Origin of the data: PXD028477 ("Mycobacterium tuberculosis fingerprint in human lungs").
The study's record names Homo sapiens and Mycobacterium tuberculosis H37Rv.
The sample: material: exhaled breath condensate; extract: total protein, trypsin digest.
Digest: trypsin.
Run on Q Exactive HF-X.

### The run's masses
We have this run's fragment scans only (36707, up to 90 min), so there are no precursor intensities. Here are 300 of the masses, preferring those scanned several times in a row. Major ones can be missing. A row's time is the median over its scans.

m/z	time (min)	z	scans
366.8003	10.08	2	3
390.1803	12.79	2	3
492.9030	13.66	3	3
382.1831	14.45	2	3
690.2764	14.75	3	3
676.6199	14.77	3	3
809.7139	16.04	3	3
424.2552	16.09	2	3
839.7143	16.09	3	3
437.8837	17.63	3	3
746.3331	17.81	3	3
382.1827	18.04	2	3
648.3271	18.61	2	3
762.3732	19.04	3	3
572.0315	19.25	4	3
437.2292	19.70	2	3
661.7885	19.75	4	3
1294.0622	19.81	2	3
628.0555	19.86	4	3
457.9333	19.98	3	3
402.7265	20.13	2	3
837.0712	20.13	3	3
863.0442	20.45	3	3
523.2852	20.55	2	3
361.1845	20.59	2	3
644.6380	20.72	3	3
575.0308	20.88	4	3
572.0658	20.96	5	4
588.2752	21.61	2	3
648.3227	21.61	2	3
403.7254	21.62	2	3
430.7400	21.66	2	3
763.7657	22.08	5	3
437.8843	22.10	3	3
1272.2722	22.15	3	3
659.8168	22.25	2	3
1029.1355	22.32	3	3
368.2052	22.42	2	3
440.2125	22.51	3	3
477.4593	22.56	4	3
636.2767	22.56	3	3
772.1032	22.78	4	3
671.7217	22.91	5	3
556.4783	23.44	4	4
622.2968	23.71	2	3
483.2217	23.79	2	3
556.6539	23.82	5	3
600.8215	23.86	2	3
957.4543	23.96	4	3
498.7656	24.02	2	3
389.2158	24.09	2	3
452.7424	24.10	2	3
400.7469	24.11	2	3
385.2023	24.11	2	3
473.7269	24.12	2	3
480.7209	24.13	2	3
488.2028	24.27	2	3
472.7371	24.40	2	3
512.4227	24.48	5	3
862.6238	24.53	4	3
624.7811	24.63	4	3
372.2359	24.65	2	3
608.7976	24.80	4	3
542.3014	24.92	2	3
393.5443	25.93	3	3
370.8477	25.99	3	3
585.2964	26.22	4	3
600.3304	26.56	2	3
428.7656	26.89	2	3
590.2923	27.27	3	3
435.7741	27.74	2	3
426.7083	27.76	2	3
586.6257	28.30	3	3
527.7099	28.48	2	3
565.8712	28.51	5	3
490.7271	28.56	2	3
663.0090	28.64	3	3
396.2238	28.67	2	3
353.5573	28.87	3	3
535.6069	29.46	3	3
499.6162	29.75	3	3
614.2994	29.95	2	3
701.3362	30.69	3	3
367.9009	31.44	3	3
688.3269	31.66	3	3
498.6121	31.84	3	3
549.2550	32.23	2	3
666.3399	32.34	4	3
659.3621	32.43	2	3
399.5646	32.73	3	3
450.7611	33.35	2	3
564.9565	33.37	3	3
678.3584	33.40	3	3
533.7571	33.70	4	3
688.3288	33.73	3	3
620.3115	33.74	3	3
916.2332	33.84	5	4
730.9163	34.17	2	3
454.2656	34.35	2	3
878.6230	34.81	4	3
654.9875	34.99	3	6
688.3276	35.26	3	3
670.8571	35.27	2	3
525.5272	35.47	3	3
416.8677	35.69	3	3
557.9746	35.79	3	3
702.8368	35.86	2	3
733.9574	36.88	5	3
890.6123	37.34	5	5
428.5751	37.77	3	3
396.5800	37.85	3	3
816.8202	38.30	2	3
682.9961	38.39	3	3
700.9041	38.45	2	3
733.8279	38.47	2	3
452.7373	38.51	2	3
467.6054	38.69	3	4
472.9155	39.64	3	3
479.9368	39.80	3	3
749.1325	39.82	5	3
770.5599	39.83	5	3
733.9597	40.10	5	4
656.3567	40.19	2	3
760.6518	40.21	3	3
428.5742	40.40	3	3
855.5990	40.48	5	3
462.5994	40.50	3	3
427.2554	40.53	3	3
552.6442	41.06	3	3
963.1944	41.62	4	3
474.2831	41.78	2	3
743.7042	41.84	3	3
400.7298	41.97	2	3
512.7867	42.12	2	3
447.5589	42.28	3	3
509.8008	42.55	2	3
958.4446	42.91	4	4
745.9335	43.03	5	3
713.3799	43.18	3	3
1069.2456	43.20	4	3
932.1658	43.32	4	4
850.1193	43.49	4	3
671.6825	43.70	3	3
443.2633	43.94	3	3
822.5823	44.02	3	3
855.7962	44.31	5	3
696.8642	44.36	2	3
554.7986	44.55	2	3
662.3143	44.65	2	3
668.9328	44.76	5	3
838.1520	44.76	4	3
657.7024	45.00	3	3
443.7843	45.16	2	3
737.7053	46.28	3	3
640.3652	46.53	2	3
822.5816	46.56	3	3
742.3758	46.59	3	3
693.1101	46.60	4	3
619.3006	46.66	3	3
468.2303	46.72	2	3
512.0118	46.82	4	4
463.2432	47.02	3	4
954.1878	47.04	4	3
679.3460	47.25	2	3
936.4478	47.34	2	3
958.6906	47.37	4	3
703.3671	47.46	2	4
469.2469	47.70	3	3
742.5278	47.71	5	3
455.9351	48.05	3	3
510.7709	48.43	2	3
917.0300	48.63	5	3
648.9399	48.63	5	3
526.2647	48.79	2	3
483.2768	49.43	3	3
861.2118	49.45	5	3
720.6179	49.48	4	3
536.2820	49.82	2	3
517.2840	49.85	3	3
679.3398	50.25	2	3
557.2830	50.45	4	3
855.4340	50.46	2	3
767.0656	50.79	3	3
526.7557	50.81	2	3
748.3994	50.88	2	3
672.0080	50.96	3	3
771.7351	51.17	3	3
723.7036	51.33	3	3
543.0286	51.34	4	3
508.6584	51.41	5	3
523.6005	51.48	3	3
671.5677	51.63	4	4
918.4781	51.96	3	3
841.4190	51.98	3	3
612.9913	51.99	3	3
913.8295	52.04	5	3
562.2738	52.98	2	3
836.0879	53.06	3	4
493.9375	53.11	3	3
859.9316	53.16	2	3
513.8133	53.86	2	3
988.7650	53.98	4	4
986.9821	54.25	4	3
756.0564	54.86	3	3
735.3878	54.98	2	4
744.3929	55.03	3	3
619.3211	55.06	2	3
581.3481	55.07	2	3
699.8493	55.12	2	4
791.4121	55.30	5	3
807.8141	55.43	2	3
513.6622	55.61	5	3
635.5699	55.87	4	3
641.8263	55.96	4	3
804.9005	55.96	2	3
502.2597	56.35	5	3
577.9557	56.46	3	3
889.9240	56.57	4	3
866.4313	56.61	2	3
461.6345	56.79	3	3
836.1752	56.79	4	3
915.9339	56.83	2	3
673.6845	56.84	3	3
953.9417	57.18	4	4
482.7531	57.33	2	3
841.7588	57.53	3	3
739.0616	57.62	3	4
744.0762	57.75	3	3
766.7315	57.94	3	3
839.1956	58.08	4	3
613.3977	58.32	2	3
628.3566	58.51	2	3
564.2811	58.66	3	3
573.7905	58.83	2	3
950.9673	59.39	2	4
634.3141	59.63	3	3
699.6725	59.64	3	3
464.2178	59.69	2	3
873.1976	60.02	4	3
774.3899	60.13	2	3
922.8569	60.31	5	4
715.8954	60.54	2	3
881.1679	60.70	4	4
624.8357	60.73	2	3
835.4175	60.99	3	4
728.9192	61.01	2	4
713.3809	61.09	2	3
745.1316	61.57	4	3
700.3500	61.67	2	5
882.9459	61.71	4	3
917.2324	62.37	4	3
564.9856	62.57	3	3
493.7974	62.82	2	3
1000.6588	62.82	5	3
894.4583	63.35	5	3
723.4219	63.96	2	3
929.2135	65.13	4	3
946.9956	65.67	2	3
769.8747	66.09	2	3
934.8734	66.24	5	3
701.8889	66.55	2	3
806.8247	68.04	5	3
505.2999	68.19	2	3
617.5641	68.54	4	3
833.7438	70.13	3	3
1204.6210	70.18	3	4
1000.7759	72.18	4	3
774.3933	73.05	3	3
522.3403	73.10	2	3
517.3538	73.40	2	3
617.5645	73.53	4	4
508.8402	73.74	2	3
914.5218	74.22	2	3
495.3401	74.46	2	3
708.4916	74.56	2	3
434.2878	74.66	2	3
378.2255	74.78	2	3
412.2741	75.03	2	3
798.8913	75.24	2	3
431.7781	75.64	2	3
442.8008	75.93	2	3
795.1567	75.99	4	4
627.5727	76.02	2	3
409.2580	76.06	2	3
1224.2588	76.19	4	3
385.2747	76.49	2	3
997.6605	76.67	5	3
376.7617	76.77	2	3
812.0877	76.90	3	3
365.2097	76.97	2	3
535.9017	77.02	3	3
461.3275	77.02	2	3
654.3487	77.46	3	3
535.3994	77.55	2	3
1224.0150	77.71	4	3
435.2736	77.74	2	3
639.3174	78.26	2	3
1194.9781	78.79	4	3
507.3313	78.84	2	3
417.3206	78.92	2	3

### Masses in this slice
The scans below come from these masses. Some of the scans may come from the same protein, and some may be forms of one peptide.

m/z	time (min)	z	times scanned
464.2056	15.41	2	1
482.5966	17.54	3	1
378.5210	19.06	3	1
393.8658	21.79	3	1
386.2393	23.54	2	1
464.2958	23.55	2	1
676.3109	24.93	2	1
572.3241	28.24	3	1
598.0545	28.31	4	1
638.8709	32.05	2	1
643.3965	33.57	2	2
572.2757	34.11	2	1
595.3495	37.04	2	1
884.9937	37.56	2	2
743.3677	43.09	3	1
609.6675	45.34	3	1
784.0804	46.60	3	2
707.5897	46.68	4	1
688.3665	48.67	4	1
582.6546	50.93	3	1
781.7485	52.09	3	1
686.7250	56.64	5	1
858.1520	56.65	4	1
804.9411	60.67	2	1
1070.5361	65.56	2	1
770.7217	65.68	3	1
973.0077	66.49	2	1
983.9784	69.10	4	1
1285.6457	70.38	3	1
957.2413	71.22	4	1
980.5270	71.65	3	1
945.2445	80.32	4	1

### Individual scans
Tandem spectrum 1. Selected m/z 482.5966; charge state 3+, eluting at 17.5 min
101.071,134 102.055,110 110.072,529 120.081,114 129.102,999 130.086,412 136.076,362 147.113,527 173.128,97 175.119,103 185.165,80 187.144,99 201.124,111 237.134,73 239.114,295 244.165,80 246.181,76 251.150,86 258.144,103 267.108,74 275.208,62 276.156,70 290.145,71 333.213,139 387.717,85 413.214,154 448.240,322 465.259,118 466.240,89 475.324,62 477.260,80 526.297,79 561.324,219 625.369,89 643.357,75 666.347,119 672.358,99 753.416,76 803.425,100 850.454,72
Top candidate: YKHTLNQIDSVK (0.99)
Annotated peaks:
| m/z | ion |
|---|---|
| 147.113 | y1+ |
| 246.181 | y2+ |
| 333.213 | y3+ |
| 448.240 | y4+ |
| 561.324 | y5+ |
| 803.425 | y7+ |
| 643.357 | b5+ |
| 129.102 | y1-H2O+ |
| 130.086 | y1-NH3+ |
| 672.358 | y6-NH3+ |
| 239.114 | internal-HT |
| 466.240 | internal-HTLN |
| 101.071 | imm Q |
| 110.072 | imm H |
| 136.076 | imm Y |

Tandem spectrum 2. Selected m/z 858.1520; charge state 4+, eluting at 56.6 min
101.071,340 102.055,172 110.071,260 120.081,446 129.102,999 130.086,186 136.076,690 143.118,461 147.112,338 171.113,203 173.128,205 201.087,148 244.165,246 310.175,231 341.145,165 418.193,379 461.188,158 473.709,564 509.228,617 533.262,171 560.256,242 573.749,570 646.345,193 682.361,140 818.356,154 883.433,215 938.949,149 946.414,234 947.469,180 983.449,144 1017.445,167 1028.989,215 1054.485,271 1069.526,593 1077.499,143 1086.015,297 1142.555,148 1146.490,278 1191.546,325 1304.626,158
Top candidate: GHHEVGSGGQAEINYQFNSLLHAADDMQLYK (0.99)
Annotated peaks:
| m/z | ion |
|---|---|
| 147.112 | y1+ |
| 310.175 | y2+ |
| 682.361 | y5+ |
| 983.449 | y8+ |
| 1054.485 | y9+ |
| 1191.546 | y10+ |
| 1304.626 | y11+ |
| 883.433 | y15++ |
| 947.469 | y16++ |
| 1028.989 | y17++ |
| 1086.015 | y18++ |
| 1142.555 | y19++ |
| 461.188 | b4+ |
| 560.256 | b5+ |
| 818.356 | b9+ |
| 946.414 | b10+ |
| 473.709 | b10++ |
| 1017.445 | b11+ |
| 509.228 | b11++ |
| 1146.490 | b12+ |
| 573.749 | b12++ |
| 129.102 | y1-H2O+ |
| 130.086 | y1-NH3+ |
| 938.949 | y16-NH3++ |
| 1077.499 | y18-NH3++ |
| 201.087 | internal-AE |
| 101.071 | imm Q |
| 102.055 | imm E |
| 110.071 | imm H |
| 120.081 | imm F |
| 136.076 | imm Y |

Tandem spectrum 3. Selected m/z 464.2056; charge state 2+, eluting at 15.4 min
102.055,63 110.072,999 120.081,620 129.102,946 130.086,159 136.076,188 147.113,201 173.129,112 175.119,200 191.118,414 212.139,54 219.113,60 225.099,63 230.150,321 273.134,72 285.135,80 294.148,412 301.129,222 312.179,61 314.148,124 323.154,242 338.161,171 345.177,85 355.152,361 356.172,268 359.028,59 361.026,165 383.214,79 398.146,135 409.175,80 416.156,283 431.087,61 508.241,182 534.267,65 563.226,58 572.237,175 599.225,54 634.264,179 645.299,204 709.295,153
Top candidate: AFHYDM(+15.99)K (0.99)
Annotated peaks:
| m/z | ion |
|---|---|
| 147.113 | y1+ |
| 294.148 | y2+ |
| 409.175 | y3+ |
| 572.237 | y4+ |
| 709.295 | y5+ |
| 355.152 | y5++ |
| 219.113 | b2+ |
| 356.172 | b3+ |
| 634.264 | b5+ |
| 129.102 | y1-H2O+ |
| 130.086 | y1-NH3+ |
| 230.150 | y2-CH4SO+ |
| 345.177 | y3-CH4SO+ |
| 508.241 | y4-CH4SO+ |
| 645.299 | y5-CH4SO+ |
| 323.154 | y5-CH4SO++ |
| 338.161 | b3-H2O+ |
| 191.118 | a2+ |
| 273.134 | internal-HY-CO |
| 285.135 | internal-FH |
| 301.129 | internal-HY |
| 416.156 | internal-HYD |
| 563.226 | internal-FHYD |
| 110.072 | imm H |
| 120.081 | imm F |
| 136.076 | imm Y |

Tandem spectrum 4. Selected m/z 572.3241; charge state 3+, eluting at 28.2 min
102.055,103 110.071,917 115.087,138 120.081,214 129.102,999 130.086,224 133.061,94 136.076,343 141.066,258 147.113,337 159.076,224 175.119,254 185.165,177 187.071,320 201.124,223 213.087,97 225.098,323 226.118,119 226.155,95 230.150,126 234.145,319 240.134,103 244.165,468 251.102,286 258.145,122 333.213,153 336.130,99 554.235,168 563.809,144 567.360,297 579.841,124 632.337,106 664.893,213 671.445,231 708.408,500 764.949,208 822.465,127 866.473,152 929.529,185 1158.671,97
Top candidate: ADLSGITKEQ(+0.98)PLKVSK (0.95)
Annotated peaks:
| m/z | ion |
|---|---|
| 147.113 | y1+ |
| 234.145 | y2+ |
| 333.213 | y3+ |
| 671.445 | y6+ |
| 929.529 | y8+ |
| 1158.671 | y10+ |
| 579.841 | y10++ |
| 664.893 | y12++ |
| 708.408 | y13++ |
| 764.949 | y14++ |
| 822.465 | y15++ |
| 187.071 | b2+ |
| 129.102 | y1-H2O+ |
| 130.086 | y1-NH3+ |
| 159.076 | a2+ |
| 240.134 | internal-LSG-H2O |
| 258.145 | internal-LSG |
| 102.055 | imm E |

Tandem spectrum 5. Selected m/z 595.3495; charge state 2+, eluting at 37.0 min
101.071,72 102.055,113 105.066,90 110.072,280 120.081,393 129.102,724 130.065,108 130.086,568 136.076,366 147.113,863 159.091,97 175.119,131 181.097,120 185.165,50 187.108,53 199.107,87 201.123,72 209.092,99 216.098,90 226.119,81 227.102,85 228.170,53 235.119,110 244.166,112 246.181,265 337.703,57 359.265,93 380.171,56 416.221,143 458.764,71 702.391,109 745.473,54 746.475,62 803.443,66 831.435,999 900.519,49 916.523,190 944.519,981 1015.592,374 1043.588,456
Top candidate: no peptide assigned

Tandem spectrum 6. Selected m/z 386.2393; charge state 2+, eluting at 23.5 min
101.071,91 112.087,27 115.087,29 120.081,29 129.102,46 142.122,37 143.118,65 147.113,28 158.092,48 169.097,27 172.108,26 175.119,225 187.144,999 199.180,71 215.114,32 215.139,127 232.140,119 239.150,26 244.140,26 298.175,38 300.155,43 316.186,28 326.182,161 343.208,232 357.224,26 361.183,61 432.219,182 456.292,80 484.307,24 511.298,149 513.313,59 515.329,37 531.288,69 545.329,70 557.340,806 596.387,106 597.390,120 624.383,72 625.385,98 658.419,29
Top candidate: TITIPAR (0.95)
Annotated peaks:
| m/z | ion |
|---|---|
| 175.119 | y1+ |
| 343.208 | y3+ |
| 456.292 | y4+ |
| 557.340 | y5+ |
| 215.139 | b2+ |
| 316.186 | b3+ |
| 158.092 | y1-NH3+ |
| 326.182 | y3-NH3+ |
| 298.175 | b3-H2O+ |
| 187.144 | a2+ |
| 169.097 | internal-PA |
| 112.087 | imm R-NH3 |

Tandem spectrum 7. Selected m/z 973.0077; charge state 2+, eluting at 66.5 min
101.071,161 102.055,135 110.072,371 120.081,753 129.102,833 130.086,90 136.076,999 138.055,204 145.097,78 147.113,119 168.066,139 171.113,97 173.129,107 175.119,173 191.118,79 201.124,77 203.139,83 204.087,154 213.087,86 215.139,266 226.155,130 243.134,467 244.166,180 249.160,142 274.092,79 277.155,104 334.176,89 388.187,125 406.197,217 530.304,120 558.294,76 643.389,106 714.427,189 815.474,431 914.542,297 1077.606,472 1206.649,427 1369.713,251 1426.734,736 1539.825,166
Top candidate: ELYLGYEYVTALQNLR (0.99)
Annotated peaks:
| m/z | ion |
|---|---|
| 175.119 | y1+ |
| 530.304 | y4+ |
| 643.389 | y5+ |
| 714.427 | y6+ |
| 815.474 | y7+ |
| 914.542 | y8+ |
| 1077.606 | y9+ |
| 1206.649 | y10+ |
| 1369.713 | y11+ |
| 1426.734 | y12+ |
| 1539.825 | y13+ |
| 243.134 | b2+ |
| 406.197 | b3+ |
| 388.187 | b3-H2O+ |
| 558.294 | b5-H2O+ |
| 102.055 | a1+ |
| 215.139 | a2+ |
| 171.113 | internal-LG |
| 173.129 | internal-VT-CO |
| 201.124 | internal-VT |
| 249.160 | internal-LY-CO |
| 277.155 | internal-LY |
| 334.176 | internal-YLG |
| 101.071 | imm Q |
| 136.076 | imm Y |

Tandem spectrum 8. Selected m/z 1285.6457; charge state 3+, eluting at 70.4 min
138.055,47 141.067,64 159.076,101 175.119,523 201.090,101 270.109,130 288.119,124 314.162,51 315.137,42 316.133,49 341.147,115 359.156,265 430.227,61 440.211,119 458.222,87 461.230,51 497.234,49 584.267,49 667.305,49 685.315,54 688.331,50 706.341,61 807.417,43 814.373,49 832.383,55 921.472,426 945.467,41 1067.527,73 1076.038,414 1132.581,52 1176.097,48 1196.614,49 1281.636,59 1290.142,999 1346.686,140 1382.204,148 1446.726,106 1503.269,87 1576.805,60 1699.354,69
Top candidate: GTEAVGSTFLEAIPMSLPPDVEFNRPFLC(+57.02)ILYDR (0.99)
Annotated peaks:
| m/z | ion |
|---|---|
| 175.119 | y1+ |
| 1196.614 | y9+ |
| 807.417 | y12++ |
| 921.472 | y14++ |
| 1076.038 | y17++ |
| 1132.581 | y18++ |
| 1176.097 | y19++ |
| 1290.142 | y21++ |
| 1346.686 | y22++ |
| 1382.204 | y23++ |
| 1446.726 | y24++ |
| 1503.269 | y25++ |
| 1576.805 | y26++ |
| 1699.354 | y29++ |
| 159.076 | b2+ |
| 288.119 | b3+ |
| 359.156 | b4+ |
| 458.222 | b5+ |
| 1067.527 | y17-NH3++ |
| 1281.636 | y21-NH3++ |
| 141.067 | b2-H2O+ |
| 270.109 | b3-H2O+ |
| 341.147 | b4-H2O+ |
| 440.211 | b5-H2O+ |
| 497.234 | b6-H2O+ |
| 584.267 | b7-H2O+ |
| 685.315 | b8-H2O+ |
| 832.383 | b9-H2O+ |
| 945.467 | b10-H2O+ |
| 430.227 | a5+ |
| 316.133 | internal-PMS |

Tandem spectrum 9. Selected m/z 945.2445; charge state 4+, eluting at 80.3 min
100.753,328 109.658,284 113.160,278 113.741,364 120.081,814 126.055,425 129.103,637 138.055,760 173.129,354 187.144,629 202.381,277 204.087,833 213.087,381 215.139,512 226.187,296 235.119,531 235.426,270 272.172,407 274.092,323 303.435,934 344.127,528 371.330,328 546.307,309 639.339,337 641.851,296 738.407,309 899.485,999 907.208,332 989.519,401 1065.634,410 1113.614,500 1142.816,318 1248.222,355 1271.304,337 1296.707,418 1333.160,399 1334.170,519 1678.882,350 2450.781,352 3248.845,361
Top candidate: TLAKVEQELTPDMLQEWLDELTETLLVVHMPR (0.60); else something unlisted (0.40)
Annotated peaks:
| m/z | ion |
|---|---|
| 272.172 | y2+ |
| 639.339 | y5+ |
| 738.407 | y6+ |
| 1333.160 | y22++ |
| 215.139 | b2+ |
| 899.485 | b8+ |
| 1113.614 | b10+ |
| 187.144 | a2+ |
| 344.127 | internal-PDM |

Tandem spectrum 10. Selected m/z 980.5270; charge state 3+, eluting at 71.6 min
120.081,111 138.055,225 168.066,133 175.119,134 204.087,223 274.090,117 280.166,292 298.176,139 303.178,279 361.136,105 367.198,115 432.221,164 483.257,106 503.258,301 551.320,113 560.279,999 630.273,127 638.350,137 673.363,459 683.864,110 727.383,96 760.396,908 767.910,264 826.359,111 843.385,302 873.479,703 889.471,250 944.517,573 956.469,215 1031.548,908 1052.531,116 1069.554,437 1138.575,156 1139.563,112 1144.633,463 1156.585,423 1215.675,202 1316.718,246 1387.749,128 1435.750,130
Top candidate: SGESPTANVLLSPLSVATALSALSLGAEQR (0.99)
Annotated peaks:
| m/z | ion |
|---|---|
| 175.119 | y1+ |
| 303.178 | y2+ |
| 432.221 | y3+ |
| 503.258 | y4+ |
| 560.279 | y5+ |
| 673.363 | y6+ |
| 760.396 | y7+ |
| 873.479 | y8+ |
| 944.517 | y9+ |
| 1031.548 | y10+ |
| 1144.633 | y11+ |
| 1215.675 | y12+ |
| 1316.718 | y13+ |
| 1387.749 | y14+ |
| 361.136 | b4+ |
| 630.273 | b7+ |
| 843.385 | b9+ |
| 956.469 | b10+ |
| 1069.554 | b11+ |
| 1156.585 | b12+ |
| 826.359 | b9-NH3+ |
| 1052.531 | b11-NH3+ |
| 1138.575 | b12-H2O+ |
| 1139.563 | b12-NH3+ |
| 1435.750 | b15-H2O+ |
| 280.166 | internal-LSP-H2O |
| 298.176 | internal-LSP |
| 483.257 | internal-PTANV |

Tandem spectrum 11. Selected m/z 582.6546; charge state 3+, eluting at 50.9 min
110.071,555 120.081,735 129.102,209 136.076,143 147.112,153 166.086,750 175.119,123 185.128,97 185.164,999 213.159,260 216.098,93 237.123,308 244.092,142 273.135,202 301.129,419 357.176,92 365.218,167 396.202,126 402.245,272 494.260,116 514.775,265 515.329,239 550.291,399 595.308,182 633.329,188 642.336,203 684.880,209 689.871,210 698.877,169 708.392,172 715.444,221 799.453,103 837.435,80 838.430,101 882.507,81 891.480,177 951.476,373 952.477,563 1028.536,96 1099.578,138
Top candidate: HYIGGLLHHAPSLLAF (0.99)
Annotated peaks:
| m/z | ion |
|---|---|
| 166.086 | y1+ |
| 237.123 | y2+ |
| 301.129 | b2+ |
| 891.480 | b8+ |
| 1028.536 | b9+ |
| 514.775 | b9++ |
| 1099.578 | b10+ |
| 550.291 | b10++ |
| 642.336 | b12++ |
| 698.877 | b13++ |
| 396.202 | b3-H2O+ |
| 633.329 | b12-H2O++ |
| 689.871 | b13-H2O++ |
| 273.135 | a2+ |
| 185.128 | internal-LA |
| 110.071 | imm H |
| 120.081 | imm F |
| 136.076 | imm Y |

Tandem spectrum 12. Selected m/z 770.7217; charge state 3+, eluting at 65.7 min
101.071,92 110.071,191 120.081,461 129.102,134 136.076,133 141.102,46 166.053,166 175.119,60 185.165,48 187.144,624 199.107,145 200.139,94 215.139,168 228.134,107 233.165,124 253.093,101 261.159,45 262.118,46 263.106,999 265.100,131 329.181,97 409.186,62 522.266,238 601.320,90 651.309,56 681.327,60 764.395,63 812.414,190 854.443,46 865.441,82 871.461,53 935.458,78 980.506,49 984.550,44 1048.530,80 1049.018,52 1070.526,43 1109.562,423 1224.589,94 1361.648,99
Top candidate: TLNINFFVHDPFTLEPYSR (0.99)
Annotated peaks:
| m/z | ion |
|---|---|
| 175.119 | y1+ |
| 522.266 | y4+ |
| 651.309 | y5+ |
| 764.395 | y6+ |
| 865.441 | y7+ |
| 1109.562 | y9+ |
| 1224.589 | y10+ |
| 1361.648 | y11+ |
| 681.327 | y11++ |
| 215.139 | b2+ |
| 329.181 | b3+ |
| 187.144 | a2+ |
| 200.139 | internal-LN-CO |
| 228.134 | internal-LN |
| 253.093 | internal-HD |
| 262.118 | internal-NF |
| 409.186 | internal-NFF |
| 110.071 | imm H |
| 120.081 | imm F |
| 136.076 | imm Y |

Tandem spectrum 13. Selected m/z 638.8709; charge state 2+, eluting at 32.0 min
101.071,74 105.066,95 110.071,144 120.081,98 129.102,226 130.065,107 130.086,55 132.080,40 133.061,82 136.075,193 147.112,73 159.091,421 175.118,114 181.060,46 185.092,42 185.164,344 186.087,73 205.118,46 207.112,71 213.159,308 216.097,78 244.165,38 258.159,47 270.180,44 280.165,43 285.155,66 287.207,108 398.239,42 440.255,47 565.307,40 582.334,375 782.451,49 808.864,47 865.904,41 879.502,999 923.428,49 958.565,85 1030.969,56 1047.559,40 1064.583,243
Top candidate: IVGQPSIPGGPVR (0.99)
Annotated peaks:
| m/z | ion |
|---|---|
| 175.118 | y1+ |
| 782.451 | y8+ |
| 879.502 | y9+ |
| 440.255 | y9++ |
| 1064.583 | y11+ |
| 213.159 | b2+ |
| 270.180 | b3+ |
| 398.239 | b4+ |
| 1047.559 | y11-NH3+ |
| 185.164 | a2+ |
| 185.092 | internal-PS |
| 186.087 | internal-GQ |
| 285.155 | internal-VGQ |
| 101.071 | imm Q |

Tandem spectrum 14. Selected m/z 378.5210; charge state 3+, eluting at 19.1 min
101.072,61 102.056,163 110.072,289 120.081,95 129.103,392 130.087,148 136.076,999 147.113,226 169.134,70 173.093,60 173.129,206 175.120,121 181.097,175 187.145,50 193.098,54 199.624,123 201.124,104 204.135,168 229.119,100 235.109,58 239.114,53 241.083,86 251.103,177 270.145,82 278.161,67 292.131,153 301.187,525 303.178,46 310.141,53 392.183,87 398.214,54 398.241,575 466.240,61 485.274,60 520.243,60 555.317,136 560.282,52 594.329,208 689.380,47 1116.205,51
Top candidate: LDYQESPPGK (0.99)
Annotated peaks:
| m/z | ion |
|---|---|
| 147.113 | y1+ |
| 204.135 | y2+ |
| 301.187 | y3+ |
| 398.241 | y4+ |
| 199.624 | y4++ |
| 485.274 | y5+ |
| 229.119 | b2+ |
| 392.183 | b3+ |
| 520.243 | b4+ |
| 129.103 | y1-H2O+ |
| 130.087 | y1-NH3+ |
| 201.124 | a2+ |
| 292.131 | internal-YQ |
| 101.072 | imm Q |
| 102.056 | imm E |
| 136.076 | imm Y |

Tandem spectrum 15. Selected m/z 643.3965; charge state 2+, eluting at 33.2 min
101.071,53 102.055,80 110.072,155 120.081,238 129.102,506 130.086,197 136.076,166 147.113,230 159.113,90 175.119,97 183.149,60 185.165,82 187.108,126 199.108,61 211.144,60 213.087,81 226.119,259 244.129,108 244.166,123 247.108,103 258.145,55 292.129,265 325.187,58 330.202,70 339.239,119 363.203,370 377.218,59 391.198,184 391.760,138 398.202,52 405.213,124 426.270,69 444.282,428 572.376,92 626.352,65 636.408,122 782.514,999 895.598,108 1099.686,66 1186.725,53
Top candidate: VSGFIPLKPTVK (0.99)
Annotated peaks:
| m/z | ion |
|---|---|
| 147.113 | y1+ |
| 444.282 | y4+ |
| 572.376 | y5+ |
| 782.514 | y7+ |
| 391.760 | y7++ |
| 895.598 | y8+ |
| 1099.686 | y10+ |
| 1186.725 | y11+ |
| 187.108 | b2+ |
| 244.129 | b3+ |
| 391.198 | b4+ |
| 129.102 | y1-H2O+ |
| 130.086 | y1-NH3+ |
| 330.202 | y3-NH3+ |
| 426.270 | y4-H2O+ |
| 226.119 | b3-H2O+ |
| 159.113 | a2+ |
| 363.203 | a4+ |
| 183.149 | internal-IP-CO |
| 199.108 | internal-PT |
| 211.144 | internal-IP |
| 292.129 | internal-SGF |
| 339.239 | internal-PLK |
| 405.213 | internal-SGFI |
| 636.408 | internal-PLKPTV |
| 120.081 | imm F |

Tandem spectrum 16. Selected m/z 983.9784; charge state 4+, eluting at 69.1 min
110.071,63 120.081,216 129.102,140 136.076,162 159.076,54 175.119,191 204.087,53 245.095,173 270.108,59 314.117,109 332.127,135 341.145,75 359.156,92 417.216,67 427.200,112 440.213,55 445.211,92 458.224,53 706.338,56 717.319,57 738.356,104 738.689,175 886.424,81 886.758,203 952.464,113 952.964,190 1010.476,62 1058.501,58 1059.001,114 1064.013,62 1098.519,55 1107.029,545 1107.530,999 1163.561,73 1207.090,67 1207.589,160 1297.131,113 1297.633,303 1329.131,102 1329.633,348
Top candidate: GTEAVGSTFLEAIPM(+15.99)SLPPDVEFNRPFLC(+119.00)ILYDR (0.30); else something unlisted (0.70)
Annotated peaks:
| m/z | ion |
|---|---|
| 175.119 | y1+ |
| 952.464 | y14++ |
| 1058.501 | y16++ |
| 1107.029 | y17++ |
| 738.356 | y17+++ |
| 1207.090 | y19++ |
| 1329.131 | y21++ |
| 886.424 | y21+++ |
| 159.076 | b2+ |
| 359.156 | b4+ |
| 458.224 | b5+ |
| 1163.561 | b12+ |
| 1098.519 | y17-NH3++ |
| 1297.131 | y21-CH4SO++ |
| 270.108 | b3-H2O+ |
| 341.145 | b4-H2O+ |
| 440.213 | b5-H2O+ |
| 1329.633 | b25-NH3++ |
| 245.095 | internal-PM(+15.99) |
| 314.117 | internal-PM(+15.99)S-H2O |
| 332.127 | internal-PM(+15.99)S |
| 445.211 | internal-IPM(+15.99)S |
| 120.081 | imm F |
| 136.076 | imm Y |
| 738.689 | y17+++ isotope |
| 886.758 | y21+++ isotope |
| 952.964 | y14++ isotope |
| 1059.001 | y16++ isotope |
| 1107.530 | y17++ isotope |
| 1207.589 | y19++ isotope |
| 1297.633 | y21-CH4SO++ isotope |

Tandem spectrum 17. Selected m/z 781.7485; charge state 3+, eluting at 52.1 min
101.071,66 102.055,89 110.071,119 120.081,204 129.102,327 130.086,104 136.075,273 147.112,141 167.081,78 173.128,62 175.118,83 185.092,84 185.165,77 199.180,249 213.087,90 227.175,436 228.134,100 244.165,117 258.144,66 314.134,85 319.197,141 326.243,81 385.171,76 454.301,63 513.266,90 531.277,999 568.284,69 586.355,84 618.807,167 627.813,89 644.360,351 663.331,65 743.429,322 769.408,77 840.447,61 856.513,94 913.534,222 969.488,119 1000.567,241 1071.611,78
Top candidate: unknown

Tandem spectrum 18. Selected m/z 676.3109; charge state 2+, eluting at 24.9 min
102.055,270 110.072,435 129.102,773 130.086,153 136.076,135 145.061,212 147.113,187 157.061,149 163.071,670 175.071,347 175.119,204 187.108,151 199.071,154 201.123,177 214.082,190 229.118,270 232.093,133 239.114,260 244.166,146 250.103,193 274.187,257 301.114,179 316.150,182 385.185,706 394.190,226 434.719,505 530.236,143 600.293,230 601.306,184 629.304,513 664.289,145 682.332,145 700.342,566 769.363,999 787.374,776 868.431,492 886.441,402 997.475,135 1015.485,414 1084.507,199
Top candidate: HTFSGVASVESSSG (0.99)
Annotated peaks:
| m/z | ion |
|---|---|
| 163.071 | y2+ |
| 250.103 | y3+ |
| 239.114 | b2+ |
| 530.236 | b5+ |
| 629.304 | b6+ |
| 700.342 | b7+ |
| 787.374 | b8+ |
| 394.190 | b8++ |
| 886.441 | b9+ |
| 1015.485 | b10+ |
| 145.061 | y2-H2O+ |
| 232.093 | y3-H2O+ |
| 682.332 | b7-H2O+ |
| 769.363 | b8-H2O+ |
| 385.185 | b8-H2O++ |
| 868.431 | b9-H2O+ |
| 434.719 | b9-H2O++ |
| 997.475 | b10-H2O+ |
| 1084.507 | b11-H2O+ |
| 601.306 | a6+ |
| 157.061 | internal-SS-H2O |
| 175.071 | internal-SS |
| 187.108 | internal-SV |
| 201.123 | internal-VE-CO |
| 229.118 | internal-VE |
| 316.150 | internal-SVE |
| 102.055 | imm E |
| 110.072 | imm H |

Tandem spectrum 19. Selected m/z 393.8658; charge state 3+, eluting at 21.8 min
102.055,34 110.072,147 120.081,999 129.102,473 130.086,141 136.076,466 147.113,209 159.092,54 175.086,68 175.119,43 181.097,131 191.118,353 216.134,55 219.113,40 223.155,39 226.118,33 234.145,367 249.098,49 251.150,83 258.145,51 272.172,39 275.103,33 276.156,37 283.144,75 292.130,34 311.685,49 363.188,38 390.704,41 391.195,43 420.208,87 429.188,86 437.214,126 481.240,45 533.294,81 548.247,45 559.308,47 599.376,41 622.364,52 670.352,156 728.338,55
Top candidate: AFYQHLADSK (0.99)
Annotated peaks:
| m/z | ion |
|---|---|
| 147.113 | y1+ |
| 234.145 | y2+ |
| 420.208 | y4+ |
| 533.294 | y5+ |
| 670.352 | y6+ |
| 481.240 | y8++ |
| 219.113 | b2+ |
| 129.102 | y1-H2O+ |
| 130.086 | y1-NH3+ |
| 216.134 | y2-H2O+ |
| 258.145 | y5-H2O++ |
| 390.704 | y7-H2O++ |
| 391.195 | y7-NH3++ |
| 191.118 | a2+ |
| 223.155 | internal-HL-CO |
| 251.150 | internal-HL |
| 292.130 | internal-YQ |
| 429.188 | internal-YQH |
| 437.214 | internal-HLAD |
| 110.072 | imm H |
| 120.081 | imm F |
| 136.076 | imm Y |

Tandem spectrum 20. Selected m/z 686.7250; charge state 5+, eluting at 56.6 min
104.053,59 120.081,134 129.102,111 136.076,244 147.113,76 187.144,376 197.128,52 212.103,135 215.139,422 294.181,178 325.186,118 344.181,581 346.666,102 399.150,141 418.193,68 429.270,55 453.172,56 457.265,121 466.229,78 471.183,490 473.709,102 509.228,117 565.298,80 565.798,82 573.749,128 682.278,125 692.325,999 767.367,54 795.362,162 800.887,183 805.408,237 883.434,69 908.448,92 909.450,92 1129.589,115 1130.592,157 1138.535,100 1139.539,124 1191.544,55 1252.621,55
Same neutral mass as scan 2, at another charge and at about the same time. The peaks in common include that scan's b10++, b11++, b12++, y1+, y10+ and y15++.
Top candidate: GHHEVGSGGQAEINYQFNSLLHAADDMQLYK (0.60); else something unlisted (0.40)
Annotated peaks:
| m/z | ion |
|---|---|
| 147.113 | y1+ |
| 1191.544 | y10+ |
| 883.434 | y15++ |
| 473.709 | b10++ |
| 509.228 | b11++ |
| 573.749 | b12++ |
| 129.102 | y1-H2O+ |
| 800.887 | y14-H2O++ |
| 104.053 | imm M |
| 120.081 | imm F |
| 136.076 | imm Y |
Likely co-fragmented peptide: TLEIPGNSDPNIIPEGDFK/3 at m/z 686.01, with b2+ 215.139, y2+ 294.181, b3+ 344.181, b4+ 457.265, y4+ 466.229, y6+ 692.325, y7+ 805.408, y10+ 1129.589, b11+ 1138.535

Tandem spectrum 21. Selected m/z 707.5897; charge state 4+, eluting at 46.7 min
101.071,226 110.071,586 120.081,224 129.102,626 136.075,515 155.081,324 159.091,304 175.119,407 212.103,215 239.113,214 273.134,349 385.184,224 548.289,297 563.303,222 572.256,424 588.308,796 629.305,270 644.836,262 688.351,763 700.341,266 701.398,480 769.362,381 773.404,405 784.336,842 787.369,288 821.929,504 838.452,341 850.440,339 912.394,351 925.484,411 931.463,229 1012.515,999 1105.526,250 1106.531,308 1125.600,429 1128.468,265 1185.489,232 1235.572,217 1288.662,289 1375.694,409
Top candidate: NWRDPDQTDGPGLSYLSSHIANVER (0.99)
Annotated peaks:
| m/z | ion |
|---|---|
| 175.119 | y1+ |
| 588.308 | y5+ |
| 701.398 | y6+ |
| 838.452 | y7+ |
| 925.484 | y8+ |
| 1012.515 | y9+ |
| 1125.600 | y10+ |
| 563.303 | y10++ |
| 1288.662 | y11+ |
| 644.836 | y11++ |
| 1375.694 | y12+ |
| 688.351 | y12++ |
| 773.404 | y14++ |
| 821.929 | y15++ |
| 548.289 | y15+++ |
| 850.440 | y16++ |
| 572.256 | b4+ |
| 784.336 | b6+ |
| 912.394 | b7+ |
| 1128.468 | b9+ |
| 1185.489 | b10+ |
| 273.134 | a2+ |
| 155.081 | internal-GP |
| 212.103 | internal-GPG |
| 101.071 | imm Q |
| 110.071 | imm H |
| 136.075 | imm Y |
| 159.091 | imm W |
Likely co-fragmented peptide: HTFSGVASVESSSGEAFHVGK/3 at m/z 707.34, with b2+ 239.113, b6+ 629.305, b7+ 700.341, b8+ 787.369, y9+ 931.463, y11+ 1105.526

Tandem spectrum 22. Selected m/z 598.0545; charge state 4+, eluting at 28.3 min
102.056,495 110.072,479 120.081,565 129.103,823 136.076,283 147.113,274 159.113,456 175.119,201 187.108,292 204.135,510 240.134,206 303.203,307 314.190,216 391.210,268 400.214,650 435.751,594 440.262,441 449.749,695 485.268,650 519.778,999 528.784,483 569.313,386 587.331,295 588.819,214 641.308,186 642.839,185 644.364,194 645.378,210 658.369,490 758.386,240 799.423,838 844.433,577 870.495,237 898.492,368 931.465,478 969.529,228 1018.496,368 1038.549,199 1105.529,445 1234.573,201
Top candidate: LRHTFSGVASVESSSGEAFHVGK (0.99)
Annotated peaks:
| m/z | ion |
|---|---|
| 147.113 | y1+ |
| 204.135 | y2+ |
| 303.203 | y3+ |
| 440.262 | y4+ |
| 587.331 | y5+ |
| 658.369 | y6+ |
| 844.433 | y8+ |
| 931.465 | y9+ |
| 1018.496 | y10+ |
| 1105.529 | y11+ |
| 1234.573 | y12+ |
| 799.423 | b7+ |
| 400.214 | b7++ |
| 898.492 | b8+ |
| 449.749 | b8++ |
| 969.529 | b9+ |
| 485.268 | b9++ |
| 528.784 | b10++ |
| 642.839 | b12++ |
| 129.103 | y1-H2O+ |
| 187.108 | y2-NH3+ |
| 391.210 | b7-H2O++ |
| 1038.549 | b10-H2O+ |
| 519.778 | b10-H2O++ |
| 569.313 | b11-H2O++ |
| 870.495 | a8+ |
| 102.056 | imm E |
| 110.072 | imm H |
| 120.081 | imm F |

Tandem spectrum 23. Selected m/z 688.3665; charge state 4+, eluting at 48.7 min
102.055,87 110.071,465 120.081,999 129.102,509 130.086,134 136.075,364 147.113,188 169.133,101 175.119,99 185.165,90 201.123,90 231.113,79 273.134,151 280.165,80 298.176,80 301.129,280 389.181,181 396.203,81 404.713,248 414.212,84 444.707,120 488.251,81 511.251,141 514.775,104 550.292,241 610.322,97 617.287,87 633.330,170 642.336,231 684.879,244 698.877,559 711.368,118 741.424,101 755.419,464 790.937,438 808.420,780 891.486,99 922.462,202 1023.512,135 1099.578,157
Compared with scan 11, this peptide measures about 1004.49 Da heavier. The peaks in common include scan 11's b2+, b8+, b9++, b10+, b10++, b12++ and b13++.
Top candidate: HYIGGLLHHAPSLLAFTNPTVNSYK (0.99)
Annotated peaks:
| m/z | ion |
|---|---|
| 147.113 | y1+ |
| 511.251 | y4+ |
| 610.322 | y5+ |
| 711.368 | y6+ |
| 808.420 | y7+ |
| 404.713 | y7++ |
| 922.462 | y8+ |
| 1023.512 | y9+ |
| 301.129 | b2+ |
| 414.212 | b3+ |
| 891.486 | b8+ |
| 514.775 | b9++ |
| 1099.578 | b10+ |
| 550.292 | b10++ |
| 642.336 | b12++ |
| 698.877 | b13++ |
| 755.419 | b14++ |
| 790.937 | b15++ |
| 129.102 | y1-H2O+ |
| 130.086 | y1-NH3+ |
| 396.203 | b3-H2O+ |
| 633.330 | b12-H2O++ |
| 273.134 | a2+ |
| 201.123 | internal-SL |
| 280.165 | internal-PSL-H2O |
| 298.176 | internal-PSL |
| 110.071 | imm H |
| 120.081 | imm F |
| 136.075 | imm Y |

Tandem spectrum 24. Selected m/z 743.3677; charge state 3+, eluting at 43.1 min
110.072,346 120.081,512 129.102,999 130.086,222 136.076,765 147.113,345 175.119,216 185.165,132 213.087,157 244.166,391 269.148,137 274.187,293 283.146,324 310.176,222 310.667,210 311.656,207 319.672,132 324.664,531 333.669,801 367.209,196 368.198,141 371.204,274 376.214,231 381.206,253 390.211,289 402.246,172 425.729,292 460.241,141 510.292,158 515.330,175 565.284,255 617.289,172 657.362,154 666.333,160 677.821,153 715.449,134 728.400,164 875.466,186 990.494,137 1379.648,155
Top candidate: unknown
Several fragments fit a peptide of similar m/z: RVDGHTLASSNTDFAFSLYK/3 at m/z 743.70, with y1+ 147.113, y2+ 310.176, b3+ 371.204, y4+ 510.292, b5+ 565.284, y5+ 657.362, b6+ 666.333, y6+ 728.400, y7+ 875.466, y8+ 990.494, y12+ 1379.648

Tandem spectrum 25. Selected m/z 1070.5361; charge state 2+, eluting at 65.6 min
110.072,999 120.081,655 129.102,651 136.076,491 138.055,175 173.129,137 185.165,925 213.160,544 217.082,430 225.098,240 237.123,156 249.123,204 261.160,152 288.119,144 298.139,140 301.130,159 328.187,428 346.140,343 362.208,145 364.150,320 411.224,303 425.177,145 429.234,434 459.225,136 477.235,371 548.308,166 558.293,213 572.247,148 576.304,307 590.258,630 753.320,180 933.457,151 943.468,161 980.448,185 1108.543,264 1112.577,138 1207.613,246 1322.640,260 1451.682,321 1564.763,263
Top candidate: LVDTFLEDVKNLYHSEAF (0.99)
Annotated peaks:
| m/z | ion |
|---|---|
| 237.123 | y2+ |
| 590.258 | y5+ |
| 753.320 | y6+ |
| 980.448 | y8+ |
| 1108.543 | y9+ |
| 1207.613 | y10+ |
| 1322.640 | y11+ |
| 1451.682 | y12+ |
| 1564.763 | y13+ |
| 213.160 | b2+ |
| 328.187 | b3+ |
| 429.234 | b4+ |
| 576.304 | b5+ |
| 933.457 | b8+ |
| 572.247 | y5-H2O+ |
| 411.224 | b4-H2O+ |
| 558.293 | b5-H2O+ |
| 943.468 | b16-H2O++ |
| 185.165 | a2+ |
| 548.308 | a5+ |
| 217.082 | internal-DT |
| 225.098 | internal-HS |
| 249.123 | internal-TF |
| 261.160 | internal-FL |
| 288.119 | internal-SEA |
| 301.130 | internal-YH |
| 346.140 | internal-DTF-H2O |
| 362.208 | internal-TFL |
| 364.150 | internal-DTF |
| 425.177 | internal-HSEA |
| 477.235 | internal-DTFL |
| 110.072 | imm H |
| 120.081 | imm F |
| 136.076 | imm Y |

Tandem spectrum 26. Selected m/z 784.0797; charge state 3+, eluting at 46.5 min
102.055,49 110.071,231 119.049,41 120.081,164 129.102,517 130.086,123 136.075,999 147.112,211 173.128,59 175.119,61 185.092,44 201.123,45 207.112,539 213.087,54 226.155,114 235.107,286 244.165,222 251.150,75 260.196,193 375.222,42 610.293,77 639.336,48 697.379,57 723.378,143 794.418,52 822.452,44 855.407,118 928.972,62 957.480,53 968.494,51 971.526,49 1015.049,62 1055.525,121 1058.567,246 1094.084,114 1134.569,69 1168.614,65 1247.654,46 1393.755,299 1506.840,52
Top candidate: YASSANLHLPKLSISETYDLK (0.99)
Annotated peaks:
| m/z | ion |
|---|---|
| 147.112 | y1+ |
| 260.196 | y2+ |
| 375.222 | y3+ |
| 639.336 | y5+ |
| 855.407 | y7+ |
| 968.494 | y8+ |
| 1055.525 | y9+ |
| 1168.614 | y10+ |
| 1393.755 | y12+ |
| 697.379 | y12++ |
| 1506.840 | y13+ |
| 822.452 | y14++ |
| 971.526 | y17++ |
| 1015.049 | y18++ |
| 1058.567 | y19++ |
| 1094.084 | y20++ |
| 235.107 | b2+ |
| 957.480 | b9+ |
| 129.102 | y1-H2O+ |
| 130.086 | y1-NH3+ |
| 207.112 | a2+ |
| 173.128 | internal-LS-CO |
| 201.123 | internal-LS |
| 226.155 | internal-PK |
| 251.150 | internal-LH |
| 102.055 | imm E |
| 110.071 | imm H |
| 136.075 | imm Y |

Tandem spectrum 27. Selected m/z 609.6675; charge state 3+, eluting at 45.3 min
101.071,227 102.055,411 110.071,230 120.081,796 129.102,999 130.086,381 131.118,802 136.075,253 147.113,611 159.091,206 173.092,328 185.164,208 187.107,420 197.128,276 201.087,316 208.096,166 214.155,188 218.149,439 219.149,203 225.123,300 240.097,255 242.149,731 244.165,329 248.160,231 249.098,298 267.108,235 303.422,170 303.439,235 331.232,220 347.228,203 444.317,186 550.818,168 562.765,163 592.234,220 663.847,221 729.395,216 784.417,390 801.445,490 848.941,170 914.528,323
Top candidate: LQQLEDK(+58.01)LNNELLAK (0.75); else something unlisted (0.25)
Annotated peaks:
| m/z | ion |
|---|---|
| 147.113 | y1+ |
| 218.149 | y2+ |
| 331.232 | y3+ |
| 444.317 | y4+ |
| 801.445 | y7+ |
| 914.528 | y8+ |
| 550.818 | y9++ |
| 729.395 | y12++ |
| 242.149 | b2+ |
| 129.102 | y1-H2O+ |
| 130.086 | y1-NH3+ |
| 784.417 | y7-NH3+ |
| 663.847 | y11-H2O++ |
| 848.941 | y14-NH3++ |
| 225.123 | b2-NH3+ |
| 214.155 | a2+ |
| 101.071 | imm Q |
| 102.055 | imm E |

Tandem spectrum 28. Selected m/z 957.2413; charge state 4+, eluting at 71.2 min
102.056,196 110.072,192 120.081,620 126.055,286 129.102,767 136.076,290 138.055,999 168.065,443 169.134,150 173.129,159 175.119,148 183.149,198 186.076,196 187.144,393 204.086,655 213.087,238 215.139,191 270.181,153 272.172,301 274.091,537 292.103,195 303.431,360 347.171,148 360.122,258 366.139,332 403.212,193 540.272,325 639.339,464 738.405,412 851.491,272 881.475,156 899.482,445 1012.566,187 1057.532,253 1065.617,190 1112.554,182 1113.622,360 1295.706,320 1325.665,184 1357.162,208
Top candidate: TLAKVEQELTPDM(+15.99)LQEW(+31.99)LDELTETLLVVHMPR (0.30); else something unlisted (0.70)
Annotated peaks:
| m/z | ion |
|---|---|
| 175.119 | y1+ |
| 272.172 | y2+ |
| 403.212 | y3+ |
| 540.272 | y4+ |
| 639.339 | y5+ |
| 738.405 | y6+ |
| 851.491 | y7+ |
| 1065.617 | y9+ |
| 1295.706 | y11+ |
| 1357.162 | y22++ |
| 215.139 | b2+ |
| 899.482 | b8+ |
| 1012.566 | b9+ |
| 1113.622 | b10+ |
| 1112.554 | y18-NH3++ |
| 881.475 | b8-H2O+ |
| 187.144 | a2+ |
| 360.122 | internal-PDM(+15.99) |
| 102.056 | imm E |
| 110.072 | imm H |

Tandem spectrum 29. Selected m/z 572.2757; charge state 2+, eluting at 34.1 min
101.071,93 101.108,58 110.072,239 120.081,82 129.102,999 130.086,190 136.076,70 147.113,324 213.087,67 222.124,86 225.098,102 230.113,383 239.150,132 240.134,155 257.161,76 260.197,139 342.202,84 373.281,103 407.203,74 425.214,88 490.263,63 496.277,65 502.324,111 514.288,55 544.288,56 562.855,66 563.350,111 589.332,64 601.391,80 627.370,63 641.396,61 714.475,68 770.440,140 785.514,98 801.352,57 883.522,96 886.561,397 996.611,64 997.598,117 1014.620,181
Top candidate: HSTVFDNLPN (0.75); else something unlisted (0.25)
Annotated peaks:
| m/z | ion |
|---|---|
| 230.113 | y2+ |
| 225.098 | b2+ |
| 425.214 | b4+ |
| 801.352 | b7+ |
| 213.087 | y2-NH3+ |
| 407.203 | b4-H2O+ |
| 110.072 | imm H |
| 120.081 | imm F |

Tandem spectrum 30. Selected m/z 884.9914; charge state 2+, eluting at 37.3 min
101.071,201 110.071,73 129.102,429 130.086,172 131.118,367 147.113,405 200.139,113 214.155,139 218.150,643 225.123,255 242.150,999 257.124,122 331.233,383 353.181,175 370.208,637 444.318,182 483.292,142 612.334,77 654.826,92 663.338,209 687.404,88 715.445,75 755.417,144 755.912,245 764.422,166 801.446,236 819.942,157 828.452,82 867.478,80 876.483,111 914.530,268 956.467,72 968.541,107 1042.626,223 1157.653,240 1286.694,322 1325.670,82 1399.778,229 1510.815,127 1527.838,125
Top candidate: LQQLEDKLNNELLAK (0.99)
Annotated peaks:
| m/z | ion |
|---|---|
| 147.113 | y1+ |
| 218.150 | y2+ |
| 331.233 | y3+ |
| 444.318 | y4+ |
| 687.404 | y6+ |
| 801.446 | y7+ |
| 914.530 | y8+ |
| 1042.626 | y9+ |
| 1157.653 | y10+ |
| 1286.694 | y11+ |
| 1399.778 | y12+ |
| 1527.838 | y13+ |
| 764.422 | y13++ |
| 828.452 | y14++ |
| 242.150 | b2+ |
| 370.208 | b3+ |
| 483.292 | b4+ |
| 612.334 | b5+ |
| 968.541 | b8+ |
| 1325.670 | b11+ |
| 663.338 | b11++ |
| 129.102 | y1-H2O+ |
| 130.086 | y1-NH3+ |
| 200.139 | y2-H2O+ |
| 1510.815 | y13-NH3+ |
| 755.417 | y13-H2O++ |
| 755.912 | y13-NH3++ |
| 819.942 | y14-NH3++ |
| 225.123 | b2-NH3+ |
| 353.181 | b3-NH3+ |
| 654.826 | b11-NH3++ |
| 214.155 | a2+ |
| 876.483 | prec-NH3++ |
| 257.124 | internal-QQ |
| 101.071 | imm Q |

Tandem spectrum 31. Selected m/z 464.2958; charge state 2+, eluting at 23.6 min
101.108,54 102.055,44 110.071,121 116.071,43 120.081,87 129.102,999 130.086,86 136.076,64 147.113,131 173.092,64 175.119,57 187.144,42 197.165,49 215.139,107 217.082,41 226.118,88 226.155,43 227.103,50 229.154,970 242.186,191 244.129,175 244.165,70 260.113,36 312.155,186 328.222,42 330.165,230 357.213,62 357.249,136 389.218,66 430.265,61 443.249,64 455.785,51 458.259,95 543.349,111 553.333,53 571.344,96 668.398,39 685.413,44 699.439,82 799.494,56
Top candidate: KDTIIKPL (0.99)
Annotated peaks:
| m/z | ion |
|---|---|
| 229.154 | y2+ |
| 357.249 | y3+ |
| 799.494 | y7+ |
| 244.129 | b2+ |
| 458.259 | b4+ |
| 571.344 | b5+ |
| 699.439 | b6+ |
| 226.118 | b2-H2O+ |
| 227.103 | b2-NH3+ |
| 553.333 | b5-H2O+ |
| 101.108 | a1+ |
| 430.265 | a4+ |
| 543.349 | a5+ |
| 455.785 | prec-NH3++ |
| 312.155 | internal-DTI-H2O |
| 328.222 | internal-TII |
| 330.165 | internal-DTI |
| 443.249 | internal-DTII |

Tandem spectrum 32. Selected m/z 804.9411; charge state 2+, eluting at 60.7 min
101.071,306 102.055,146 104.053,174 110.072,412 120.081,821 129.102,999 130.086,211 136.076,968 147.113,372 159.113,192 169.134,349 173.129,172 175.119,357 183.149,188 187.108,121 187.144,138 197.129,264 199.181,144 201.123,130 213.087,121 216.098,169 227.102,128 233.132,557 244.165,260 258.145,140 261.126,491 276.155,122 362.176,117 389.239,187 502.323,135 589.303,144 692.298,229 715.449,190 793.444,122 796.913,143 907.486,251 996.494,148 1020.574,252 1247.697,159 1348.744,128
Top candidate: M(+15.99)LTNLINSGFILEK (0.99)
Annotated peaks:
| m/z | ion |
|---|---|
| 147.113 | y1+ |
| 276.155 | y2+ |
| 389.239 | y3+ |
| 502.323 | y4+ |
| 793.444 | y7+ |
| 907.486 | y8+ |
| 1020.574 | y9+ |
| 1247.697 | y11+ |
| 1348.744 | y12+ |
| 261.126 | b2+ |
| 362.176 | b3+ |
| 589.303 | b5+ |
| 129.102 | y1-H2O+ |
| 130.086 | y1-NH3+ |
| 258.145 | y2-H2O+ |
| 197.129 | b2-CH4SO+ |
| 233.132 | a2+ |
| 216.098 | internal-TN |
| 102.055 | imm E |
| 104.053 | imm M |
| 120.081 | imm F |

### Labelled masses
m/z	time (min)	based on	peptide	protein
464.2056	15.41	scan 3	AFHYDM(+15.99)K	-
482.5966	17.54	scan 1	YKHTLNQIDSVK	-
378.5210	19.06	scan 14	LDYQESPPGK	-
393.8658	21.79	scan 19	AFYQHLADSK	-
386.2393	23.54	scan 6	TITIPAR	-
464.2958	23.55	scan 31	KDTIIKPL	-
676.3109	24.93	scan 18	HTFSGVASVESSSG	-
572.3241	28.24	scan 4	ADLSGITKEQ(+0.98)PLKVSK	-
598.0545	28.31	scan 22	LRHTFSGVASVESSSGEAFHVGK	-
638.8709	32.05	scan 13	IVGQPSIPGGPVR	-
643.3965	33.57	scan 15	VSGFIPLKPTVK	-
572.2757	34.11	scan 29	HSTVFDNLPN (uncertain)	-
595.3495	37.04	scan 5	unassigned	-
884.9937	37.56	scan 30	LQQLEDKLNNELLAK	-
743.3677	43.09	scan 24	unassigned	-
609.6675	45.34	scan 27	LQQLEDK(+58.01)LNNELLAK (uncertain)	-
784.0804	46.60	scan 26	YASSANLHLPKLSISETYDLK	-
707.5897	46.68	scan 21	NWRDPDQTDGPGLSYLSSHIANVER	-
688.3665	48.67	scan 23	HYIGGLLHHAPSLLAFTNPTVNSYK	glnA1
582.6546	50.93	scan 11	HYIGGLLHHAPSLLAF	glnA1
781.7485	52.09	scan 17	unassigned	-
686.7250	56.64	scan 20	GHHEVGSGGQAEINYQFNSLLHAADDMQLYK (uncertain)	glnA1, if the peptide is right
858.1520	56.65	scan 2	GHHEVGSGGQAEINYQFNSLLHAADDMQLYK	glnA1
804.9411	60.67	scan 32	M(+15.99)LTNLINSGFILEK	glnA1
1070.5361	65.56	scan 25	LVDTFLEDVKNLYHSEAF	-
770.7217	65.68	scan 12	TLNINFFVHDPFTLEPYSR	glnA1
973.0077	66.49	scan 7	ELYLGYEYVTALQNLR	-
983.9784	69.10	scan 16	GTEAVGSTFLEAIPM(+15.99)SLPPDVEFNRPFLC(+119.00)ILYDR (only a guess)	-
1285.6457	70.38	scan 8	GTEAVGSTFLEAIPMSLPPDVEFNRPFLC(+57.02)ILYDR	-
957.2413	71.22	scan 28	TLAKVEQELTPDM(+15.99)LQEW(+31.99)LDELTETLLVVHMPR (only a guess)	-
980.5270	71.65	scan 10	SGESPTANVLLSPLSVATALSALSLGAEQR	-
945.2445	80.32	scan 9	TLAKVEQELTPDMLQEWLDELTETLLVVHMPR (uncertain)	-

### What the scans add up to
- Scans 2, 11, 12, 23 and 32: 5 peptides of Glutamine synthetase (glnA1, P9WN39, Mycobacterium tuberculosis). These scans cover residues 88-106, 202-246 and 304-328 of its 478 residues. Scan 20 may belong here too.